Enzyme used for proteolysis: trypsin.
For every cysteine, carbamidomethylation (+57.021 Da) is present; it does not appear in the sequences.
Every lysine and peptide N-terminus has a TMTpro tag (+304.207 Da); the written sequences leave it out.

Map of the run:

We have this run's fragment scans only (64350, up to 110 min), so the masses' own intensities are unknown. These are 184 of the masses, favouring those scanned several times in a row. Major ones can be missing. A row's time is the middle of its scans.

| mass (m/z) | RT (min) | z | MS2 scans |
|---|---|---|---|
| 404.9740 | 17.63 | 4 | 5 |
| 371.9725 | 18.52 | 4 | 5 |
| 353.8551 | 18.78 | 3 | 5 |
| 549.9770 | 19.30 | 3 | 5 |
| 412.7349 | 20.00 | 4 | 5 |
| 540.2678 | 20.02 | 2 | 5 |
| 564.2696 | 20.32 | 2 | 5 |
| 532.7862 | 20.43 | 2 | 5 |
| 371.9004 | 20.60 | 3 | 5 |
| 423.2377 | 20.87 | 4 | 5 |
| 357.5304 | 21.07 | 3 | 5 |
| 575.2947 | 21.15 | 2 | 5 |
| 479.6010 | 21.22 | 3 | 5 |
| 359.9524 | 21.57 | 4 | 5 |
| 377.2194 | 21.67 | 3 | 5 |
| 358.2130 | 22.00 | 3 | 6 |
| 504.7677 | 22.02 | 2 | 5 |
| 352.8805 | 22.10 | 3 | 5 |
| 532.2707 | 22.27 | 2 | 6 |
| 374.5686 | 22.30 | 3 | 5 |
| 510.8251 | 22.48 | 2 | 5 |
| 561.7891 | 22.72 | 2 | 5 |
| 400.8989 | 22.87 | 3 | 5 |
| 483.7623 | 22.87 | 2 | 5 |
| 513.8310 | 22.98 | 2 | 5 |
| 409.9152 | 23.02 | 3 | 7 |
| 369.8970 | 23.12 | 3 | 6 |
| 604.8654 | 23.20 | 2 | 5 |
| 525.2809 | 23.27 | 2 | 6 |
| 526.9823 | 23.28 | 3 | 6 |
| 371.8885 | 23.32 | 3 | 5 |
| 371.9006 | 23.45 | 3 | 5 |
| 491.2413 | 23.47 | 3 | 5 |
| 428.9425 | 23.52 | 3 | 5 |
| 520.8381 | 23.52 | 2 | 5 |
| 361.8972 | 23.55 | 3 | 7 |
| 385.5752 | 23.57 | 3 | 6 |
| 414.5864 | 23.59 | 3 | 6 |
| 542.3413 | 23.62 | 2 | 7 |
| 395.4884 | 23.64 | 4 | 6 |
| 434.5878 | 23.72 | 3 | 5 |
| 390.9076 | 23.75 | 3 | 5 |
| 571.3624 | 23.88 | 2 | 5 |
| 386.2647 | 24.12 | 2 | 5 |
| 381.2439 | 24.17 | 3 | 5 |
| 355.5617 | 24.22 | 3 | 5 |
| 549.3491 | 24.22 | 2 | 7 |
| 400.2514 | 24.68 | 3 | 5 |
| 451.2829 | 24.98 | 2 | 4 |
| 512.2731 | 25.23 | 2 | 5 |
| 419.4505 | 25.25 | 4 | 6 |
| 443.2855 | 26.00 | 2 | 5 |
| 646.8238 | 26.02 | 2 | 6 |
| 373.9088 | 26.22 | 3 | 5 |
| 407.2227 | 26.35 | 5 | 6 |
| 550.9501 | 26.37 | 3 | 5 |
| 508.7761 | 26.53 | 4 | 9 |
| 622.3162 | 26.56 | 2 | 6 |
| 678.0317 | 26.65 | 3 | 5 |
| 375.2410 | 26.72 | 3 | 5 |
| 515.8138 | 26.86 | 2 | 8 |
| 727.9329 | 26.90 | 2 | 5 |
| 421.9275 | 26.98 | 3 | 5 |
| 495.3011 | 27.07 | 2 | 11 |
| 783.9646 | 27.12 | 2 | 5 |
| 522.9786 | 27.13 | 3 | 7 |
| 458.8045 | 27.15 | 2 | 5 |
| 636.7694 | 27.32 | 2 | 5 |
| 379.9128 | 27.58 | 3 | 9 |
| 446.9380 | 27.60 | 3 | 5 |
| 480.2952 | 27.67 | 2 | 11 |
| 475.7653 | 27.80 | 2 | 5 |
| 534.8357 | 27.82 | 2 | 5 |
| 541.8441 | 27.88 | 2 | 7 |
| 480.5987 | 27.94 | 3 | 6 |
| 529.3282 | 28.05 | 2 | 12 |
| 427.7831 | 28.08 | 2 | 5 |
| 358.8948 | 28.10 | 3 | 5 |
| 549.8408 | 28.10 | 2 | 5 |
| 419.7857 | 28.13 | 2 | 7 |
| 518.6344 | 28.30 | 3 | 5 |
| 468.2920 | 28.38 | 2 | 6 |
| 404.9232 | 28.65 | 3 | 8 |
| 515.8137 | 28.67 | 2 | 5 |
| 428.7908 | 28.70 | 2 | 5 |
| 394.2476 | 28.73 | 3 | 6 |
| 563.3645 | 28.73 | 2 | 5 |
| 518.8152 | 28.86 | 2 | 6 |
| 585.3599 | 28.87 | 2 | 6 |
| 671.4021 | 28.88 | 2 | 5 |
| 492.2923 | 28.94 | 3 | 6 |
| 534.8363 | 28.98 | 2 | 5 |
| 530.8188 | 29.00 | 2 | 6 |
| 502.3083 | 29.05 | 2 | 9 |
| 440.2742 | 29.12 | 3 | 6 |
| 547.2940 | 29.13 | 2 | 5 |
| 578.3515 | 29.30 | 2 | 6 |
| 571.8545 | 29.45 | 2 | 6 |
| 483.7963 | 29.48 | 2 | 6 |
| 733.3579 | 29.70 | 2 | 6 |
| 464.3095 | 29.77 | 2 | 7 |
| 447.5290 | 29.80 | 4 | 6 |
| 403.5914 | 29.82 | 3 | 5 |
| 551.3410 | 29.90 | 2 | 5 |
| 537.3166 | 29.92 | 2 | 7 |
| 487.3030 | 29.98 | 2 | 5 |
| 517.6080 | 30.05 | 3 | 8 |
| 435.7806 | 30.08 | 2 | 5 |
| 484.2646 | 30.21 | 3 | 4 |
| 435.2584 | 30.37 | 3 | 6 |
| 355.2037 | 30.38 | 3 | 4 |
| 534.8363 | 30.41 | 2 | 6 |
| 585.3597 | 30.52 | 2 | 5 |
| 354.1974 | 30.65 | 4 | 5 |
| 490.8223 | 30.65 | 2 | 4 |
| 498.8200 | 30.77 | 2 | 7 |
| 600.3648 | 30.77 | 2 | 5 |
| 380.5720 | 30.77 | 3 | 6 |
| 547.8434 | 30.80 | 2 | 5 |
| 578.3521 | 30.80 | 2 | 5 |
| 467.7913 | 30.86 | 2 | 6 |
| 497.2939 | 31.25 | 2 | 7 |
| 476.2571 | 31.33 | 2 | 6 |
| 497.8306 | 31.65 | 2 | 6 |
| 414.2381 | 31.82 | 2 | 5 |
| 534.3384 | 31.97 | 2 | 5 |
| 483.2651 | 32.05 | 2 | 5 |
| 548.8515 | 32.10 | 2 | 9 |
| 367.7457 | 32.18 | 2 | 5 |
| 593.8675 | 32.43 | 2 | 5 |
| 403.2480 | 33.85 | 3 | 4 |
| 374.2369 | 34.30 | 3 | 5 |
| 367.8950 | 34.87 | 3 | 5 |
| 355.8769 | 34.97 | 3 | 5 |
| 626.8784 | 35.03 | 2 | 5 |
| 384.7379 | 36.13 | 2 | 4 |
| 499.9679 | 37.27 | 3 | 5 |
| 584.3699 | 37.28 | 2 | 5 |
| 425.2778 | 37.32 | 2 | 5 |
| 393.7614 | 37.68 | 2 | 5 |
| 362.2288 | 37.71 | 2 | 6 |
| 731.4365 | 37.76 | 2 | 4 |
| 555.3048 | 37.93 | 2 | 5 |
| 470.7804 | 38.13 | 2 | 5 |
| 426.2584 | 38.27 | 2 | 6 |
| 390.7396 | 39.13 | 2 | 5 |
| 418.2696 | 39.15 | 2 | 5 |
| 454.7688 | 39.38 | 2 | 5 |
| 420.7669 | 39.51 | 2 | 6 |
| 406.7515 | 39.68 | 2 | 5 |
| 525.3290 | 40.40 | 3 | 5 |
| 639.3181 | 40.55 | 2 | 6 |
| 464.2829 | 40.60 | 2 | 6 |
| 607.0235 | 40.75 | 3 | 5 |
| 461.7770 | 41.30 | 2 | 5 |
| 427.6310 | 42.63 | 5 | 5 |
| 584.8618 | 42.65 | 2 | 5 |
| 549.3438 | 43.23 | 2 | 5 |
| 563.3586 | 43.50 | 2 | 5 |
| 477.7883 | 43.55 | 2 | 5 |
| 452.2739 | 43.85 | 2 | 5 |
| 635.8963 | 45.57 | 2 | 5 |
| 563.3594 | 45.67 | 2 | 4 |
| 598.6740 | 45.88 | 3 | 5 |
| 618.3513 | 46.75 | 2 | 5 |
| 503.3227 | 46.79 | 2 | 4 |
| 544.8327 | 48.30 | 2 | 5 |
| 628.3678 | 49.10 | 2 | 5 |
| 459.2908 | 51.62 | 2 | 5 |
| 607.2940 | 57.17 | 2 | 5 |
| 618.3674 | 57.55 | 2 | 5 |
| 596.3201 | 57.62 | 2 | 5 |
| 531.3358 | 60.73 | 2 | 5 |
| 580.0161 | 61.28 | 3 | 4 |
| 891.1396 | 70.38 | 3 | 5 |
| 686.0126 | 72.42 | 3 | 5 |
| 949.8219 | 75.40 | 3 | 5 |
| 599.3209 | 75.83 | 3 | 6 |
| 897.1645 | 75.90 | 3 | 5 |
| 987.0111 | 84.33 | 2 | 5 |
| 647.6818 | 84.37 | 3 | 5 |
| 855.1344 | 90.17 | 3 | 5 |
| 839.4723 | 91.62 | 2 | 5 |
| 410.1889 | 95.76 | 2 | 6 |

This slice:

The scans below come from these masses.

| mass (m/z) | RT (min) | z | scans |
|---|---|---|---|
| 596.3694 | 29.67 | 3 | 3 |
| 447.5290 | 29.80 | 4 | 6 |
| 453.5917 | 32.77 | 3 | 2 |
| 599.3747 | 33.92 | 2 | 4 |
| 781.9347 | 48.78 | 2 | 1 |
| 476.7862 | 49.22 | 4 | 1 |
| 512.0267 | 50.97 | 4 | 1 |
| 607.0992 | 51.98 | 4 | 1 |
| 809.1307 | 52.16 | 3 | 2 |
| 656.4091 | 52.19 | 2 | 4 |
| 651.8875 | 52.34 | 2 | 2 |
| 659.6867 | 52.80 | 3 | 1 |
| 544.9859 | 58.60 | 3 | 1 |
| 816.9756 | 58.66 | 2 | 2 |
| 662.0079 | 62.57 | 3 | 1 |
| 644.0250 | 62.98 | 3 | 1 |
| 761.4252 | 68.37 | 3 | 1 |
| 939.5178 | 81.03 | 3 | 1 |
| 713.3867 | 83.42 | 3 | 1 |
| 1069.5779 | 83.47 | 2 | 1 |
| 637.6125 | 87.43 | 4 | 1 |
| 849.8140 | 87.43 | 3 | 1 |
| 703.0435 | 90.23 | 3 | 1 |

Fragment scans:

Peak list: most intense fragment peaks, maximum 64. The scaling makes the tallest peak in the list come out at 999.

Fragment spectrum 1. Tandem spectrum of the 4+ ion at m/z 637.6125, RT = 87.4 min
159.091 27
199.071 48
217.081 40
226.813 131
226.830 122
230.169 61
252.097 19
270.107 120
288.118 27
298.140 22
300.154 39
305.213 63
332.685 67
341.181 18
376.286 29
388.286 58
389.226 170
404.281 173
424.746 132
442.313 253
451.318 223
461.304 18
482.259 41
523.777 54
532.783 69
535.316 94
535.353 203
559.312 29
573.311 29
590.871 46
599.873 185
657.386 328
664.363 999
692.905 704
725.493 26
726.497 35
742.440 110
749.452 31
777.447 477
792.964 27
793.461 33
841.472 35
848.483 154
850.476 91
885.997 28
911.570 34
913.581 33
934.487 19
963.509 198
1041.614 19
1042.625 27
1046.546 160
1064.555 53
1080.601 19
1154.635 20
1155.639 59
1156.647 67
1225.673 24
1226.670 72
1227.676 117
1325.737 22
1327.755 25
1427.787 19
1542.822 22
Possible sequences:
1) VMEIADTVADEWKK, very high, 99%
Peaks accounted for: 664.363 -> b3 | 692.905 -> y6^2 | 777.447 -> b4 | 657.386 -> y5^2 | 442.313 -> y2^2 | 451.318 -> y1 | 535.353 -> y3^2 | 963.509 -> b6 | 599.873 -> y4^2 | 404.281 -> b1 | 1046.546 -> b7-H2O | 848.483 -> b5 | 270.107 -> internal ADT-H2O | 742.440 -> y7^2 | 535.316 -> b2 | 850.476 -> y9^2 | 305.213 -> cleaved tag | 1064.555 -> b7 | 199.071 -> internal DT-H2O | 590.871 -> y4-H2O^2 | 217.081 -> internal DT | 300.154 -> internal IAD | 841.472 -> y9-H2O^2 | 793.461 -> y8^2+i | 749.452 -> a4 | 376.286 -> a1 | 885.997 -> y10^2 | 159.091 -> W immonium | 288.118 -> internal ADT | 792.964 -> y8^2

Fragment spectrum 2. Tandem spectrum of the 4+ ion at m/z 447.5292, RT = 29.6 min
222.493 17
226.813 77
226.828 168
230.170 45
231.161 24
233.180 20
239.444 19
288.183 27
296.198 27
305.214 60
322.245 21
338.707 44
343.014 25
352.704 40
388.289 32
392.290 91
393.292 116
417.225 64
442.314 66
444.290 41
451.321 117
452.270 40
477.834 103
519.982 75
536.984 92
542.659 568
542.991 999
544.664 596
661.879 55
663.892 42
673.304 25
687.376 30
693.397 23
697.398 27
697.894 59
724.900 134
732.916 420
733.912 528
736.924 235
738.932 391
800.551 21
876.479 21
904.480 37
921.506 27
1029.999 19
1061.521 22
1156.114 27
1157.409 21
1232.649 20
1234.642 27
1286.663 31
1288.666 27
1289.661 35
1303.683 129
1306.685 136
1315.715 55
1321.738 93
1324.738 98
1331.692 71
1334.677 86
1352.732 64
Possible sequences:
1) RNEEAKK, high, 90%
Peaks accounted for: 451.321 -> y1 | 477.834 -> y3^2 | 442.314 -> y2^2 | 417.225 -> b4^2 | 305.214 -> cleaved tag | 663.892 -> y6^2 | 352.704 -> b3^2 | 904.480 -> b5 | 687.376 -> b3-NH3 | 288.183 -> b2^2 | 231.161 -> b1^2 | 876.479 -> a5

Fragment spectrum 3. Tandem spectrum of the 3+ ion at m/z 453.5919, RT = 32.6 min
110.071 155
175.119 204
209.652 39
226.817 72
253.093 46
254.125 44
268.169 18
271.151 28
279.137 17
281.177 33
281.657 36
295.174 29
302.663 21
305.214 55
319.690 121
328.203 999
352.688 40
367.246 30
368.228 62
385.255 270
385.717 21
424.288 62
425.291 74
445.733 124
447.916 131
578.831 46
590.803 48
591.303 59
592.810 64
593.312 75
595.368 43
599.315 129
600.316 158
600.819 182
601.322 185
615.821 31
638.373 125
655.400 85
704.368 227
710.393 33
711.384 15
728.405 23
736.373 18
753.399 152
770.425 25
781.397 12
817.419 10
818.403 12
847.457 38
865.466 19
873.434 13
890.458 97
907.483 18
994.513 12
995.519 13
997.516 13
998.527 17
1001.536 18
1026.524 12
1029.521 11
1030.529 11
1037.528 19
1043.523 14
Possible sequences:
1) FHDNRPLR, very high, 99%
Peaks accounted for: 328.203 -> y5^2 | 385.255 -> y3 | 704.368 -> b3 | 175.119 -> y1 | 110.071 -> H immonium | 753.399 -> y6-NH3 | 447.916 -> precursor-NH3^3 | 638.373 -> y5-NH3 | 445.733 -> y7-NH3^2 | 319.690 -> y5-NH3^2 | 890.458 -> y7-NH3 | 655.400 -> y5 | 424.288 -> a1 | 368.228 -> y3-NH3 | 305.214 -> cleaved tag | 253.093 -> internal HD | 352.688 -> b3^2 | 367.246 -> y3-H2O | 295.174 -> b2^2 | 271.151 -> internal NR | 770.425 -> y6 | 385.717 -> y6^2 | 907.483 -> y7 | 818.403 -> b4

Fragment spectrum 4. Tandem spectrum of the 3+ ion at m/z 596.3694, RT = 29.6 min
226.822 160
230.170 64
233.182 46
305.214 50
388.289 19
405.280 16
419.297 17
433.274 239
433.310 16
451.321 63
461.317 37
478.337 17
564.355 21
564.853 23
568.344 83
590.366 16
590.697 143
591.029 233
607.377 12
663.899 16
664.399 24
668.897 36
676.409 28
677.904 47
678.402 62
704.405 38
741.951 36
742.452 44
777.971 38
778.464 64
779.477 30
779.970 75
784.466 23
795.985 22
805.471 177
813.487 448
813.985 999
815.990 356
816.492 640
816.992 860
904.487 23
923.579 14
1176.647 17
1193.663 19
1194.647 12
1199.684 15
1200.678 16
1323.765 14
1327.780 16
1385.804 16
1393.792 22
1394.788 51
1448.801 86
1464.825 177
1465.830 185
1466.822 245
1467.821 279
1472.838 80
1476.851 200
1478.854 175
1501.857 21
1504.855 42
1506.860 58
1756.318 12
The same neutral mass as scan 2, at another charge and at about the same time. The peaks in common include scan 2's b5, y1 and y6^2.
Possible sequences:
1) RNEEAKK, high, 85%
Peaks accounted for: 591.029 -> precursor-NH3^3+i | 590.697 -> precursor-NH3^3 | 451.321 -> y1 | 305.214 -> cleaved tag | 704.405 -> b3 | 461.317 -> b1 | 668.897 -> b6^2 | 676.409 -> a3 | 664.399 -> y6^2+i | 904.487 -> b5 | 433.310 -> y1-H2O | 663.899 -> y6^2 | 590.366 -> precursor-H2O^3

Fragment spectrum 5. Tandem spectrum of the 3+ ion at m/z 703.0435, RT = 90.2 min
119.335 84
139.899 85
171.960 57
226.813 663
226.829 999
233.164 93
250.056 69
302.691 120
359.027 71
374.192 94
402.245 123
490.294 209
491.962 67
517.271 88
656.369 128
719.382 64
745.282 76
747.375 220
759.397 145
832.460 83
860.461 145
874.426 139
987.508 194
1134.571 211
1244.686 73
Possible sequences:
1) NAPCLIFIDEIDAVGR, very high, 99%
Peaks accounted for: 747.375 -> b4 | 1134.571 -> y10 | 490.294 -> b2 | 987.508 -> y9 | 759.397 -> y7 | 860.461 -> b5 | 874.426 -> y8 | 402.245 -> y4 | 517.271 -> y5 | 832.460 -> a5 | 719.382 -> a4

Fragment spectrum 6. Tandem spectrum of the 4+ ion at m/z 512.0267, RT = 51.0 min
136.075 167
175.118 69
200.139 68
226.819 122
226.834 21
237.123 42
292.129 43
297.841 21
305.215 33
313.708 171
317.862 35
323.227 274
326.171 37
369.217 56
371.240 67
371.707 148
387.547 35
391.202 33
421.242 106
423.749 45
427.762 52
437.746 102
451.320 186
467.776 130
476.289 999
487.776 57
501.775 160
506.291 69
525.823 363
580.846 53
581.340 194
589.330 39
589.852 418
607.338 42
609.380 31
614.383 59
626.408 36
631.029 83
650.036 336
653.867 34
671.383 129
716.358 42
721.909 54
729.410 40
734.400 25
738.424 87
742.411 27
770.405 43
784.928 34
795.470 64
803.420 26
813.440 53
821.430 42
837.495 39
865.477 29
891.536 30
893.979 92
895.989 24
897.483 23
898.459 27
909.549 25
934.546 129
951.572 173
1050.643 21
Possible sequences:
1) RFEHQWQDYK, high, 90%
Peaks accounted for: 451.320 -> y1 | 136.075 -> Y immonium | 501.775 -> b5^2 | 437.746 -> b4^2 | 614.383 -> y2 | 369.217 -> b3^2 | 716.358 -> b8^2 | 729.410 -> y3 | 305.215 -> cleaved tag

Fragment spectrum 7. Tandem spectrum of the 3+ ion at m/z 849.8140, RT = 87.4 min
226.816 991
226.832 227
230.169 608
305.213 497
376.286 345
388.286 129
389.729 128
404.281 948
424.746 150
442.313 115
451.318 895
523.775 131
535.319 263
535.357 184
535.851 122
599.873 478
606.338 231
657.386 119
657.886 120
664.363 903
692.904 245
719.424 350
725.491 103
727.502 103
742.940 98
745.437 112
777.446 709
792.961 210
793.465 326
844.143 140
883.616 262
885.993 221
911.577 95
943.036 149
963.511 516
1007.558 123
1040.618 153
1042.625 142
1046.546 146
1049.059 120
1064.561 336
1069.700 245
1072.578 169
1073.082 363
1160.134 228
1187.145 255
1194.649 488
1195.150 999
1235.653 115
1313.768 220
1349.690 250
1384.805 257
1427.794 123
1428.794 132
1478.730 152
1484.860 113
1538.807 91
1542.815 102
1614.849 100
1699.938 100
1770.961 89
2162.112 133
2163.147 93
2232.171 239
The same neutral mass as scan 1, at another charge and at about the same time. The peaks in common include that scan's y1, y2^2, y3^2, y4^2, y5^2, y6^2, y8^2 and y10^2.
Possible sequences:
1) VMEIADTVADEWKK, very high, 99%
Peaks accounted for: 404.281 -> b1 | 664.363 -> b3 | 451.318 -> y1 | 777.446 -> b4 | 963.511 -> b6 | 305.213 -> cleaved tag | 599.873 -> y4^2 | 1073.082 -> y13^2+i | 376.286 -> a1 | 1064.561 -> b7 | 793.465 -> y8^2+i | 535.319 -> b2 | 883.616 -> y2 | 1384.805 -> y6 | 1349.690 -> b10 | 692.904 -> y6^2 | 1069.700 -> y3 | 885.993 -> y10^2 | 1313.768 -> y5 | 792.961 -> y8^2 | 535.357 -> y3^2 | 1072.578 -> y13^2 | 1478.730 -> b11 | 1046.546 -> b7-H2O | 844.143 -> precursor-NH3^3 | 1049.059 -> b13^2 | 657.886 -> y5^2+i | 657.386 -> y5^2 | 442.313 -> y2^2 | 1699.938 -> y9

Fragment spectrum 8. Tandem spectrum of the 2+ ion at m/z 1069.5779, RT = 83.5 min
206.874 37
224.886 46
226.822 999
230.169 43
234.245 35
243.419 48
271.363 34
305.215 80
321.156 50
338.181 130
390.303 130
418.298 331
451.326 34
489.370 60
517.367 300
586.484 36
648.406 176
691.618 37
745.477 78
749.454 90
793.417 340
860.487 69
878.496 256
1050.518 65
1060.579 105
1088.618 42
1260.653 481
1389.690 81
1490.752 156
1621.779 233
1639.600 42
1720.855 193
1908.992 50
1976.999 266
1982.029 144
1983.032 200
Possible sequences:
1) LVMTEPLAADNIVEYR, very high, 99%
Peaks accounted for: 1260.653 -> y11 | 793.417 -> y6 | 418.298 -> b1 | 517.367 -> b2 | 878.496 -> b5 | 1621.779 -> y14 | 1720.855 -> y15 | 648.406 -> b3 | 1490.752 -> y13 | 390.303 -> a1 | 338.181 -> y2 | 1060.579 -> precursor-H2O^2 | 749.454 -> b4 | 1389.690 -> y12 | 305.215 -> cleaved tag | 860.487 -> b5-H2O | 1050.518 -> y9 | 489.370 -> a2 | 321.156 -> y2-NH3

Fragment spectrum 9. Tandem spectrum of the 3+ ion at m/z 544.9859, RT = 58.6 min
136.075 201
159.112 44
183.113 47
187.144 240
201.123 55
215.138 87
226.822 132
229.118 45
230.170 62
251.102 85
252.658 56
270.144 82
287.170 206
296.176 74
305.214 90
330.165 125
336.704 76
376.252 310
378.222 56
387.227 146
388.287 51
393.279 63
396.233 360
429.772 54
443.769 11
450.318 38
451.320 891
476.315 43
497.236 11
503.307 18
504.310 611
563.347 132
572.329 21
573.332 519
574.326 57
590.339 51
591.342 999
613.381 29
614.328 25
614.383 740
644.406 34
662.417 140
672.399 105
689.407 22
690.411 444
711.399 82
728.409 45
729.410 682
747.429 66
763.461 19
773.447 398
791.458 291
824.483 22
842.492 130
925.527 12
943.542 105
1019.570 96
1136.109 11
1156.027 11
Possible sequences:
1) AQSVTLDYK, very high, 99%
Peaks accounted for: 591.342 -> b3 | 451.320 -> y1 | 614.383 -> y2 | 729.410 -> y3 | 504.310 -> b2 | 573.332 -> b3-H2O | 690.411 -> b4 | 773.447 -> b5-H2O | 376.252 -> b1 | 791.458 -> b5 | 187.144 -> internal TL-CO | 136.075 -> Y immonium | 662.417 -> a4 | 563.347 -> a3 | 842.492 -> y4 | 330.165 -> internal TLD | 943.542 -> y5 | 672.399 -> b4-H2O | 1019.570 -> b7 | 305.214 -> cleaved tag | 215.138 -> internal TL | 711.399 -> y3-H2O | 201.123 -> internal VT | 183.113 -> internal VT-H2O | 229.118 -> internal LD | 476.315 -> a2 | 824.483 -> y4-H2O | 763.461 -> a5 | 925.527 -> y5-H2O

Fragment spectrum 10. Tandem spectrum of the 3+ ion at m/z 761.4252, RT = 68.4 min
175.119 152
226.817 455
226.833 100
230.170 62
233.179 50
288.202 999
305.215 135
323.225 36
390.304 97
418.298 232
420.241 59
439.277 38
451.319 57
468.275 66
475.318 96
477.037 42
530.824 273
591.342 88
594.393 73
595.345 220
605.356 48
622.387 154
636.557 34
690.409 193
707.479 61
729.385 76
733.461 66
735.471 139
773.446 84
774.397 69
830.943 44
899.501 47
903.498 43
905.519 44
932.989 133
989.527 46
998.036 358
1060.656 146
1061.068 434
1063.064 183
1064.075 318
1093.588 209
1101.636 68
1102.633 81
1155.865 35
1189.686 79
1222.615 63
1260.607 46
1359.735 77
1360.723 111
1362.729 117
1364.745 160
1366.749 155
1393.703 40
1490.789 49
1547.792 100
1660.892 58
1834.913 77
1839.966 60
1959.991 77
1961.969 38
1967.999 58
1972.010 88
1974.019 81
Possible sequences:
1) IGFIGGEDEPGKADIR, very high, 99%
Peaks accounted for: 288.202 -> y2 | 998.036 -> b14^2 | 530.824 -> y7^2 | 418.298 -> b1 | 595.345 -> y8^2 | 1093.588 -> b8 | 622.387 -> b3 | 175.119 -> y1 | 735.471 -> b4 | 305.215 -> cleaved tag | 932.989 -> y15^2 | 1547.792 -> y12 | 390.304 -> a1 | 475.318 -> b2 | 773.446 -> internal PGKAD | 1189.686 -> y8 | 594.393 -> a3 | 774.397 -> y12^2 | 1222.615 -> b9 | 707.479 -> a4 | 1660.892 -> y13 | 1490.789 -> y11 | 989.527 -> b14-NH3^2 | 830.943 -> y13^2

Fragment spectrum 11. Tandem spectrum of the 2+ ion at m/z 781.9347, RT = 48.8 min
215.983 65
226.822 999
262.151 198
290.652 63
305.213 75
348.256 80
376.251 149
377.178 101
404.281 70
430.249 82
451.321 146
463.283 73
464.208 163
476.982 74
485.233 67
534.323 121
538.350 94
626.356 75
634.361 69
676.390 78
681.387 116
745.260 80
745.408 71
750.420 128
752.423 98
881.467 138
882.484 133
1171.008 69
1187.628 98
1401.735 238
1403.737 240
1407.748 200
Possible sequences:
1) ASAFAEGSSK, very high, 99%
Peaks accounted for: 376.251 -> b1 | 451.321 -> y1 | 881.467 -> b6 | 882.484 -> y6 | 534.323 -> b3 | 681.387 -> b4 | 752.423 -> b5 | 1187.628 -> y9 | 538.350 -> y2 | 348.256 -> a1 | 305.213 -> cleaved tag | 463.283 -> b2

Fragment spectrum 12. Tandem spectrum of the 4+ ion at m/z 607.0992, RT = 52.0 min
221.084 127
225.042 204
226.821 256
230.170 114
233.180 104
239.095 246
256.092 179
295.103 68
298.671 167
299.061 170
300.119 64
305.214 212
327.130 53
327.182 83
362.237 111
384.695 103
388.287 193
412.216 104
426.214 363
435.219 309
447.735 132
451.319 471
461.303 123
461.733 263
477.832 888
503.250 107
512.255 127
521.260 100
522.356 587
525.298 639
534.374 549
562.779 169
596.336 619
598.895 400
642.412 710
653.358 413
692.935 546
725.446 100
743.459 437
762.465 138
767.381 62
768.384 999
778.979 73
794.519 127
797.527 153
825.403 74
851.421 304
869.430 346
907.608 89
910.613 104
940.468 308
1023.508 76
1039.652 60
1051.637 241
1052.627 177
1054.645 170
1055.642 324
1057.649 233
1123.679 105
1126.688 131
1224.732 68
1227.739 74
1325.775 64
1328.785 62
Possible sequences:
1) GYAGDTATTSEIKAK, very high, 99%
Peaks accounted for: 768.384 -> b5 | 477.832 -> y3^2 | 642.412 -> y6^2 | 525.298 -> b2 | 596.336 -> b3 | 522.356 -> y2 | 534.374 -> y4^2 | 692.935 -> y7^2 | 451.319 -> y1 | 743.459 -> y8^2 | 653.358 -> b4 | 598.895 -> y5^2 | 869.430 -> b6 | 940.468 -> b7 | 851.421 -> b6-H2O | 305.214 -> cleaved tag | 762.465 -> internal SEIK | 362.237 -> b1 | 1023.508 -> b8-H2O | 778.979 -> y9^2

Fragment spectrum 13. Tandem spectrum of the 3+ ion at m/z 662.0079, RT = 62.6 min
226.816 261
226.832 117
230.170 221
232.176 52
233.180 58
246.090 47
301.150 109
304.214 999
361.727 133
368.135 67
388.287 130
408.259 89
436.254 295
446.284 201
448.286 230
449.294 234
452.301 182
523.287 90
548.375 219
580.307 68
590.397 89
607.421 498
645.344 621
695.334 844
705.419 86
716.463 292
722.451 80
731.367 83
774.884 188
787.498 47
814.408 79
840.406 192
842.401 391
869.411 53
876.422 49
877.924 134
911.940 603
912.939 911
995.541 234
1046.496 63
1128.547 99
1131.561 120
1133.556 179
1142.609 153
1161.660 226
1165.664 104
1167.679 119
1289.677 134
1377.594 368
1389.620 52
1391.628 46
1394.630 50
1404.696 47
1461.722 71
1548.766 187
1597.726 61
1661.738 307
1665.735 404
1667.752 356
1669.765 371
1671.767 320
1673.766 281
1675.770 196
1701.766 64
Possible sequences:
1) MSGDFFGSEDKR, very high, 99%
Peaks accounted for: 304.214 -> y2^2 | 695.334 -> b4 | 645.344 -> y8^2 | 607.421 -> y2 | 842.401 -> b5 | 1377.594 -> b10 | 436.254 -> b1 | 995.541 -> y6 | 774.884 -> y11^2 | 1548.766 -> y11 | 1142.609 -> y7 | 1289.677 -> y8 | 361.727 -> y3^2 | 523.287 -> b2 | 590.397 -> y2-NH3 | 408.259 -> a1 | 705.419 -> y3-NH3 | 731.367 -> y10^2 | 722.451 -> y3 | 814.408 -> a5 | 1461.722 -> y10 | 580.307 -> b3 | 1046.496 -> b7 | 1404.696 -> y9

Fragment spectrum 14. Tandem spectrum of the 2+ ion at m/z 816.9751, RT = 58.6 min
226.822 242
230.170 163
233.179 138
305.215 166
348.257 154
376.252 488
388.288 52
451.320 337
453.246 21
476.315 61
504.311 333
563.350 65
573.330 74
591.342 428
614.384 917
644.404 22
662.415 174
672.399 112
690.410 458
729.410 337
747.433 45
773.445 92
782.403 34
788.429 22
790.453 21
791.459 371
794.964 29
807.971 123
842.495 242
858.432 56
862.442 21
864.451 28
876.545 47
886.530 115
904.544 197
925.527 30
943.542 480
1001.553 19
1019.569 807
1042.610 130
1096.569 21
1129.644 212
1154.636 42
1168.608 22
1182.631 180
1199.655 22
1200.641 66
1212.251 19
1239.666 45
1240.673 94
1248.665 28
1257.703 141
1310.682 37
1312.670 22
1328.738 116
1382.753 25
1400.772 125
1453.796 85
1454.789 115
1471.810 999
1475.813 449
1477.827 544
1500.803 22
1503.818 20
Same neutral mass as scan 9, at another charge and at about the same time. Shared peaks include scan 9's b4, b5, b7, y1, y2, y3, y4 and y5.
Possible sequences:
1) AQSVTLDYK, very high, 99%
Peaks accounted for: 614.384 -> y2 | 1019.569 -> b7 | 376.252 -> b1 | 943.542 -> y5 | 690.410 -> b4 | 591.342 -> b3 | 791.459 -> b5 | 451.320 -> y1 | 729.410 -> y3 | 504.311 -> b2 | 842.495 -> y4 | 1129.644 -> y7 | 904.544 -> b6 | 1182.631 -> b8 | 662.415 -> a4 | 305.215 -> cleaved tag | 348.257 -> a1 | 1257.703 -> y8 | 1042.610 -> y6 | 807.971 -> precursor-H2O^2 | 886.530 -> b6-H2O | 672.399 -> b4-H2O | 1240.673 -> y8-NH3 | 773.445 -> b5-H2O | 573.330 -> b3-H2O | 563.350 -> a3 | 476.315 -> a2 | 876.545 -> a6 | 1154.636 -> a8 | 925.527 -> y5-H2O | 1001.553 -> b7-H2O

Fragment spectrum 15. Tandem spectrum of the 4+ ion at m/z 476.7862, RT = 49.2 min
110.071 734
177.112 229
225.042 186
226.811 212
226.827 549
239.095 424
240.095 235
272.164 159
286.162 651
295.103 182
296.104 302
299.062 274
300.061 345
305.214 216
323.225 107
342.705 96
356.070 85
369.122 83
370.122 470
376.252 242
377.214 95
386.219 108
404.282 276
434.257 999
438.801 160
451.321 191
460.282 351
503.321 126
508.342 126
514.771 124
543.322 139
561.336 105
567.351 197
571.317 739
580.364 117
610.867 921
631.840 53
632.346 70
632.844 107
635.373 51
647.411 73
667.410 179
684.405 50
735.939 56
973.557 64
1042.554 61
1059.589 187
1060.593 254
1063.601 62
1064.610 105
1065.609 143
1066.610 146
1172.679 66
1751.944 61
Possible sequences:
1) EHLSQEVLGKR, very high, 99%
Peaks accounted for: 434.257 -> b1 | 610.867 -> y8^2 | 571.317 -> b2 | 110.071 -> H immonium | 286.162 -> b2^2 | 305.214 -> cleaved tag | 567.351 -> y7^2 | 667.410 -> y9^2 | 438.801 -> y5^2 | 543.322 -> a2 | 503.321 -> y6^2 | 514.771 -> b6^2 | 386.219 -> b4^2 | 342.705 -> b3^2 | 377.214 -> b4-H2O^2 | 647.411 -> y3-NH3 | 735.939 -> y10^2 | 684.405 -> b3

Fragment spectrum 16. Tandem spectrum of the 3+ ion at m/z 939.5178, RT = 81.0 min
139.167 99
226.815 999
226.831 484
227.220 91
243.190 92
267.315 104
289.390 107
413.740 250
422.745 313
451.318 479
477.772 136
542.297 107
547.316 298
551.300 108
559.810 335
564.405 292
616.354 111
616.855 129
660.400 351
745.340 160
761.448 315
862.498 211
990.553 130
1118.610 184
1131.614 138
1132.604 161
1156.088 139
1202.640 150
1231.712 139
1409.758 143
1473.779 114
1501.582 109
Possible sequences:
1) NQLTTQQLINGVAGTDFM[Oxidation]LK, very high, 99%
Peaks accounted for: 451.318 -> y1 | 660.400 -> b3 | 761.448 -> b4 | 547.316 -> b2 | 564.405 -> y2 | 862.498 -> b5 | 1118.610 -> b7 | 1202.640 -> y8 | 1231.712 -> b8 | 1131.614 -> y7 | 990.553 -> b6

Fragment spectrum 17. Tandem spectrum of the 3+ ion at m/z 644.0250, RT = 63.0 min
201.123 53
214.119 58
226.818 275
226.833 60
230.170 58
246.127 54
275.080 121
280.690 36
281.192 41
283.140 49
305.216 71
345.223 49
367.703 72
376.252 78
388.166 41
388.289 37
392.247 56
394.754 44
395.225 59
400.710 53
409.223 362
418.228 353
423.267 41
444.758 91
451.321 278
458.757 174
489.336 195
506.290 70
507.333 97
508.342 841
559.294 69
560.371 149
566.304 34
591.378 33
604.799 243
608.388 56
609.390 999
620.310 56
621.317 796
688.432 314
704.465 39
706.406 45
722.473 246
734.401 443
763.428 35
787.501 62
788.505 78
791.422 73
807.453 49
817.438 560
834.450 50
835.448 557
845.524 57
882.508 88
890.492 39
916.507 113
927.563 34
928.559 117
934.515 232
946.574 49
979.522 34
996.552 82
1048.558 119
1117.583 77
Possible sequences:
1) SNDLTVNCLTGK, very high, 99%
Peaks accounted for: 609.390 -> y3 | 508.342 -> y2 | 621.317 -> b3 | 817.438 -> b5-H2O | 835.448 -> b5 | 734.401 -> b4 | 451.321 -> y1 | 722.473 -> y4 | 934.515 -> b6 | 275.080 -> internal NC | 1048.558 -> b7 | 916.507 -> b6-H2O | 882.508 -> y5 | 996.552 -> y6 | 305.216 -> cleaved tag | 506.290 -> b2 | 214.119 -> internal VN | 392.247 -> b1 | 201.123 -> internal TV | 807.453 -> a5 | 706.406 -> a4 | 388.166 -> internal NCL | 704.465 -> y4-H2O | 979.522 -> y6-NH3 | 591.378 -> y3-H2O

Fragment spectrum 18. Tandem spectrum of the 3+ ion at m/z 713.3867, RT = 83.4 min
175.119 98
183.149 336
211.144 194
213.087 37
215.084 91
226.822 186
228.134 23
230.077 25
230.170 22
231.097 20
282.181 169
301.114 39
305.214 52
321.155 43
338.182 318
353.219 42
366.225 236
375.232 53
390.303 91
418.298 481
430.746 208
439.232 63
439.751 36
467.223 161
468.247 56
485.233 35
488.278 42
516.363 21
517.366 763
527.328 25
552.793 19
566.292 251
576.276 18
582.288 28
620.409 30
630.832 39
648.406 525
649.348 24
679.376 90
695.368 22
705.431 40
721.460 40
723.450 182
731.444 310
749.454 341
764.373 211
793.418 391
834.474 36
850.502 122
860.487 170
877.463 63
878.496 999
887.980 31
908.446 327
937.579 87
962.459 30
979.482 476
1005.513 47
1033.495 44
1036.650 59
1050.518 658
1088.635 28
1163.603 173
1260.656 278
The same neutral mass as scan 8, in a different charge state and at about the same time. The peaks in common include scan 8's b2, b3, b4, b5, y2, y6, y9 and y11.
Possible sequences:
1) LVMTEPLAADNIVEYR, very high, 99%
Peaks accounted for: 878.496 -> b5 | 517.366 -> b2 | 1050.518 -> y9 | 648.406 -> b3 | 418.298 -> b1 | 979.482 -> y8 | 793.418 -> y6 | 749.454 -> b4 | 183.149 -> internal PL-CO | 908.446 -> y7 | 338.182 -> y2 | 731.444 -> b4-H2O | 1260.656 -> y11 | 566.292 -> y4 | 211.144 -> internal PL | 1163.603 -> y10 | 860.487 -> b5-H2O | 282.181 -> internal PLA | 467.223 -> y3 | 850.502 -> a5 | 175.119 -> y1 | 390.303 -> a1 | 679.376 -> y5 | 468.247 -> internal PLAAD | 305.214 -> cleaved tag | 1033.495 -> y9-NH3 | 321.155 -> y2-NH3 | 353.219 -> internal PLAA | 721.460 -> a4 | 301.114 -> internal ADN | 630.832 -> y11^2 | 213.087 -> internal TE-H2O | 620.409 -> a3 | 962.459 -> y8-NH3 | 1088.635 -> b7 | 582.288 -> internal PLAADN | 230.077 -> internal DN | 228.134 -> internal NI | 231.097 -> internal TE
Probably co-isolated: ESGADIQVVTLPVAAIPR (3+, m/z 714.08): 527.328 -> y5 | 649.348 -> b4 | 723.450 -> y7 | 764.373 -> b5 | 877.463 -> b6 | 937.579 -> y9 | 1005.513 -> b7 | 1036.650 -> y10

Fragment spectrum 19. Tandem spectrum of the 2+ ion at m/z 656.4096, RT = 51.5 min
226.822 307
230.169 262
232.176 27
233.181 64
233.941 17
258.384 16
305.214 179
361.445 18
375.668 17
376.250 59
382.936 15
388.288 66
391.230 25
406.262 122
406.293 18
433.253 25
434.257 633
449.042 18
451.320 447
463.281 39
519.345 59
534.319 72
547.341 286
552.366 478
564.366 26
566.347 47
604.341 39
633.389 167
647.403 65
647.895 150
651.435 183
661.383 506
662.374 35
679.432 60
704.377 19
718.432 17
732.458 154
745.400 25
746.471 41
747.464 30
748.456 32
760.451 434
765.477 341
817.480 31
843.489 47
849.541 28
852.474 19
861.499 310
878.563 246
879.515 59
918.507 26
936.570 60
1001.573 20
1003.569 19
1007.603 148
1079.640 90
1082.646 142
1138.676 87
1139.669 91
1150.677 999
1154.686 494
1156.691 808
Possible sequences:
1) ASAVIDK, very high, 98%
Peaks accounted for: 451.320 -> y1 | 861.499 -> b6 | 305.214 -> cleaved tag | 633.389 -> b4 | 647.895 -> precursor-NH3^2 | 534.319 -> b3 | 647.403 -> precursor-H2O^2 | 679.432 -> y3 | 936.570 -> y6 | 376.250 -> b1 | 843.489 -> b6-H2O | 566.347 -> y2 | 746.471 -> b5 | 463.281 -> b2 | 849.541 -> y5

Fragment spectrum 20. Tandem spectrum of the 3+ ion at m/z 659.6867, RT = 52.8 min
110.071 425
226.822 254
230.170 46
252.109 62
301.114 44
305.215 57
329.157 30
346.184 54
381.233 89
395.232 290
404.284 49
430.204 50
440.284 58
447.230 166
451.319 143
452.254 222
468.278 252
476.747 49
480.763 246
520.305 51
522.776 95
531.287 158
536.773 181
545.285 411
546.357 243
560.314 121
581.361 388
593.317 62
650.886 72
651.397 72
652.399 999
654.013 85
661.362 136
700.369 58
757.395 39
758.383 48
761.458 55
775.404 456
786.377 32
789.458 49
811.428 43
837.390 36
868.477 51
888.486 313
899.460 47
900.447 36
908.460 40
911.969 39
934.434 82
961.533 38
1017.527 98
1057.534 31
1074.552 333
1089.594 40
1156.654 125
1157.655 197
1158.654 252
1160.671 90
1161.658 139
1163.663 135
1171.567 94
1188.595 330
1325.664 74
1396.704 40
Possible sequences:
1) YLAHNGEINTITGNR, very high, 99%
Peaks accounted for: 652.399 -> b3 | 775.404 -> y7 | 110.071 -> H immonium | 545.285 -> b7^2 | 581.361 -> b2 | 1074.552 -> y10 | 1188.595 -> y11 | 888.486 -> y8 | 395.232 -> b4^2 | 468.278 -> b1 | 480.763 -> b6^2 | 452.254 -> b5^2 | 536.773 -> b7-NH3^2 | 447.230 -> y4 | 661.362 -> y6 | 560.314 -> y5 | 1017.527 -> y9 | 1171.567 -> y11-NH3 | 654.013 -> precursor-NH3^3 | 1325.664 -> y12 | 593.317 -> b8-NH3^2 | 252.109 -> internal HN | 440.284 -> a1 | 700.369 -> b10-H2O^2 | 305.215 -> cleaved tag | 761.458 -> a4 | 346.184 -> y3 | 430.204 -> y4-NH3 | 789.458 -> b4 | 758.383 -> y7-NH3 | 301.114 -> internal NGE | 1396.704 -> y13 | 757.395 -> y7-H2O | 1057.534 -> y10-NH3 | 329.157 -> y3-NH3

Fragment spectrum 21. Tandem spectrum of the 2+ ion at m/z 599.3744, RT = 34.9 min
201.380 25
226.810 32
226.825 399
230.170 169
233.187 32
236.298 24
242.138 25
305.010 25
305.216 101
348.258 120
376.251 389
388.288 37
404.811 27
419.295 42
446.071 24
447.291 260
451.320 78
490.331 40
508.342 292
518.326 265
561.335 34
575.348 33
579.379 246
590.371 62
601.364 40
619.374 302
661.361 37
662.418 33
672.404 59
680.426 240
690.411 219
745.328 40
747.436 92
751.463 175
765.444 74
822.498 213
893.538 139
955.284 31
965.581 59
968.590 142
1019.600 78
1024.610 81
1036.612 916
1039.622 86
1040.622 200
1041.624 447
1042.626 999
Possible sequences:
1) AAATAGK, very high, 99%
Peaks accounted for: 376.251 -> b1 | 619.374 -> b4 | 508.342 -> y2 | 518.326 -> b3 | 447.291 -> b2 | 579.379 -> y3 | 680.426 -> y4 | 690.411 -> b5 | 822.498 -> y6 | 751.463 -> y5 | 348.258 -> a1 | 305.216 -> cleaved tag | 747.436 -> b6 | 451.320 -> y1 | 590.371 -> precursor-H2O^2 | 672.404 -> b5-H2O | 419.295 -> a2 | 601.364 -> b4-H2O | 490.331 -> a3 | 662.418 -> y4-H2O

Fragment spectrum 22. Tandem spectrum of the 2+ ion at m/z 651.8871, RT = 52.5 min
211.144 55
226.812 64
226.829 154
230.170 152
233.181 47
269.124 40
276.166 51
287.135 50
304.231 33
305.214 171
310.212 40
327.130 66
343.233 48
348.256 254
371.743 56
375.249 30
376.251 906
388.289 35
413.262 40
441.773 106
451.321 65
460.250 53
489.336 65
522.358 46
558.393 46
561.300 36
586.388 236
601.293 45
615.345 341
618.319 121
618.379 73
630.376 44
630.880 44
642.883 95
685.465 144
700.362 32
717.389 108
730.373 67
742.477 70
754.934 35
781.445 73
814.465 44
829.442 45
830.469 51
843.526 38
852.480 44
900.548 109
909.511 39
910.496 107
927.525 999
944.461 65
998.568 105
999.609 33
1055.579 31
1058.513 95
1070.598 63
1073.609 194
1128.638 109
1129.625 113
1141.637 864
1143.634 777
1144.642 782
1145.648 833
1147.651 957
Possible sequences:
1) APLVGTGVER, very high, 99%
Peaks accounted for: 927.525 -> y9 | 376.251 -> b1 | 348.256 -> a1 | 586.388 -> b3 | 305.214 -> cleaved tag | 685.465 -> b4 | 618.319 -> y6 | 900.548 -> b7 | 717.389 -> y7 | 910.496 -> y9-NH3 | 642.883 -> precursor-H2O^2 | 742.477 -> b5 | 460.250 -> y4 | 830.469 -> y8 | 287.135 -> y2-NH3 | 558.393 -> a3 | 601.293 -> y6-NH3 | 310.212 -> internal PLV | 909.511 -> y9-H2O | 843.526 -> b6 | 561.300 -> y5 | 999.609 -> b8 | 700.362 -> y7-NH3

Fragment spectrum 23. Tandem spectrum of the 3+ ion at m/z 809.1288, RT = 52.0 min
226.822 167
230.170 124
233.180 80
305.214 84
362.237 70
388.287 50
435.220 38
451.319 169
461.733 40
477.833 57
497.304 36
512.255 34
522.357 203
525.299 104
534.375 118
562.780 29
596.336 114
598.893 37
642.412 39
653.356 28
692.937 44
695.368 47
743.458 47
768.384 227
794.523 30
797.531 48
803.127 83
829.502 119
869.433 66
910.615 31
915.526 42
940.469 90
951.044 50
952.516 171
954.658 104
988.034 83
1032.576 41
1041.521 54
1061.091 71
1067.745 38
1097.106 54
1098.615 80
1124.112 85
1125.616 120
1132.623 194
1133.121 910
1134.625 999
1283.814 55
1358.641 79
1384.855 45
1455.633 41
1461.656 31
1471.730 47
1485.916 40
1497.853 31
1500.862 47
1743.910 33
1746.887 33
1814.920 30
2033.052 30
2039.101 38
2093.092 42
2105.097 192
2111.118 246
The same neutral mass as scan 12, in a different charge state and at about the same time. Recurring here: scan 12's y1, y2, y3^2, y4^2, y5^2, y6^2, y7^2 and y8^2.
Possible sequences:
1) GYAGDTATTSEIKAK, very high, 99%
Peaks accounted for: 768.384 -> b5 | 522.357 -> y2 | 952.516 -> b13^2 | 451.319 -> y1 | 829.502 -> y10^2 | 534.375 -> y4^2 | 596.336 -> b3 | 525.299 -> b2 | 954.658 -> y3 | 940.469 -> b7 | 305.214 -> cleaved tag | 803.127 -> precursor-H2O^3 | 988.034 -> b14^2 | 1358.641 -> b11 | 362.237 -> b1 | 869.433 -> b6 | 477.833 -> y3^2 | 1283.814 -> y6 | 1041.521 -> b8 | 951.044 -> y13^2 | 1471.730 -> b12 | 743.458 -> y8^2 | 1384.855 -> y7 | 692.937 -> y7^2 | 915.526 -> y12^2 | 1032.576 -> y14^2 | 1485.916 -> y8 | 642.412 -> y6^2 | 1067.745 -> y4 | 598.893 -> y5^2 | 497.304 -> a2 | 653.356 -> b4

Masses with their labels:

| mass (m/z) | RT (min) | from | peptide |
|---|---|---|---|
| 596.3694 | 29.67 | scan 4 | RNEEAKK |
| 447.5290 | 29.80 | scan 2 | RNEEAKK |
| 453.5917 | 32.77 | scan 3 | FHDNRPLR |
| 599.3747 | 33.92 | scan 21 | AAATAGK |
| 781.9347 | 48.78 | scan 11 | ASAFAEGSSK |
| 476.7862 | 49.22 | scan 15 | EHLSQEVLGKR |
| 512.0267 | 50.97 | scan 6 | RFEHQWQDYK |
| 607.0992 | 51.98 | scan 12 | GYAGDTATTSEIKAK |
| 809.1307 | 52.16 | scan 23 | GYAGDTATTSEIKAK |
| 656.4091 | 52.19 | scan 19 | ASAVIDK |
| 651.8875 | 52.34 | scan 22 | APLVGTGVER |
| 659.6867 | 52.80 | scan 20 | YLAHNGEINTITGNR |
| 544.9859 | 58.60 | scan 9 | AQSVTLDYK |
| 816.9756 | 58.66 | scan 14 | AQSVTLDYK |
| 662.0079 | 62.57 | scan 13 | MSGDFFGSEDKR |
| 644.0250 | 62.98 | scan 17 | SNDLTVNCLTGK |
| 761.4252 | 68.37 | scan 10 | IGFIGGEDEPGKADIR |
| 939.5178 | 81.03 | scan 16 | NQLTTQQLINGVAGTDFM[Oxidation]LK |
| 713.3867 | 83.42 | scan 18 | LVMTEPLAADNIVEYR |
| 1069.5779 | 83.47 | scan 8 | LVMTEPLAADNIVEYR |
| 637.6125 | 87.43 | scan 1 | VMEIADTVADEWKK |
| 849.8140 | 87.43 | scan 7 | VMEIADTVADEWKK |
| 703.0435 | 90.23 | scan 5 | NAPCLIFIDEIDAVGR |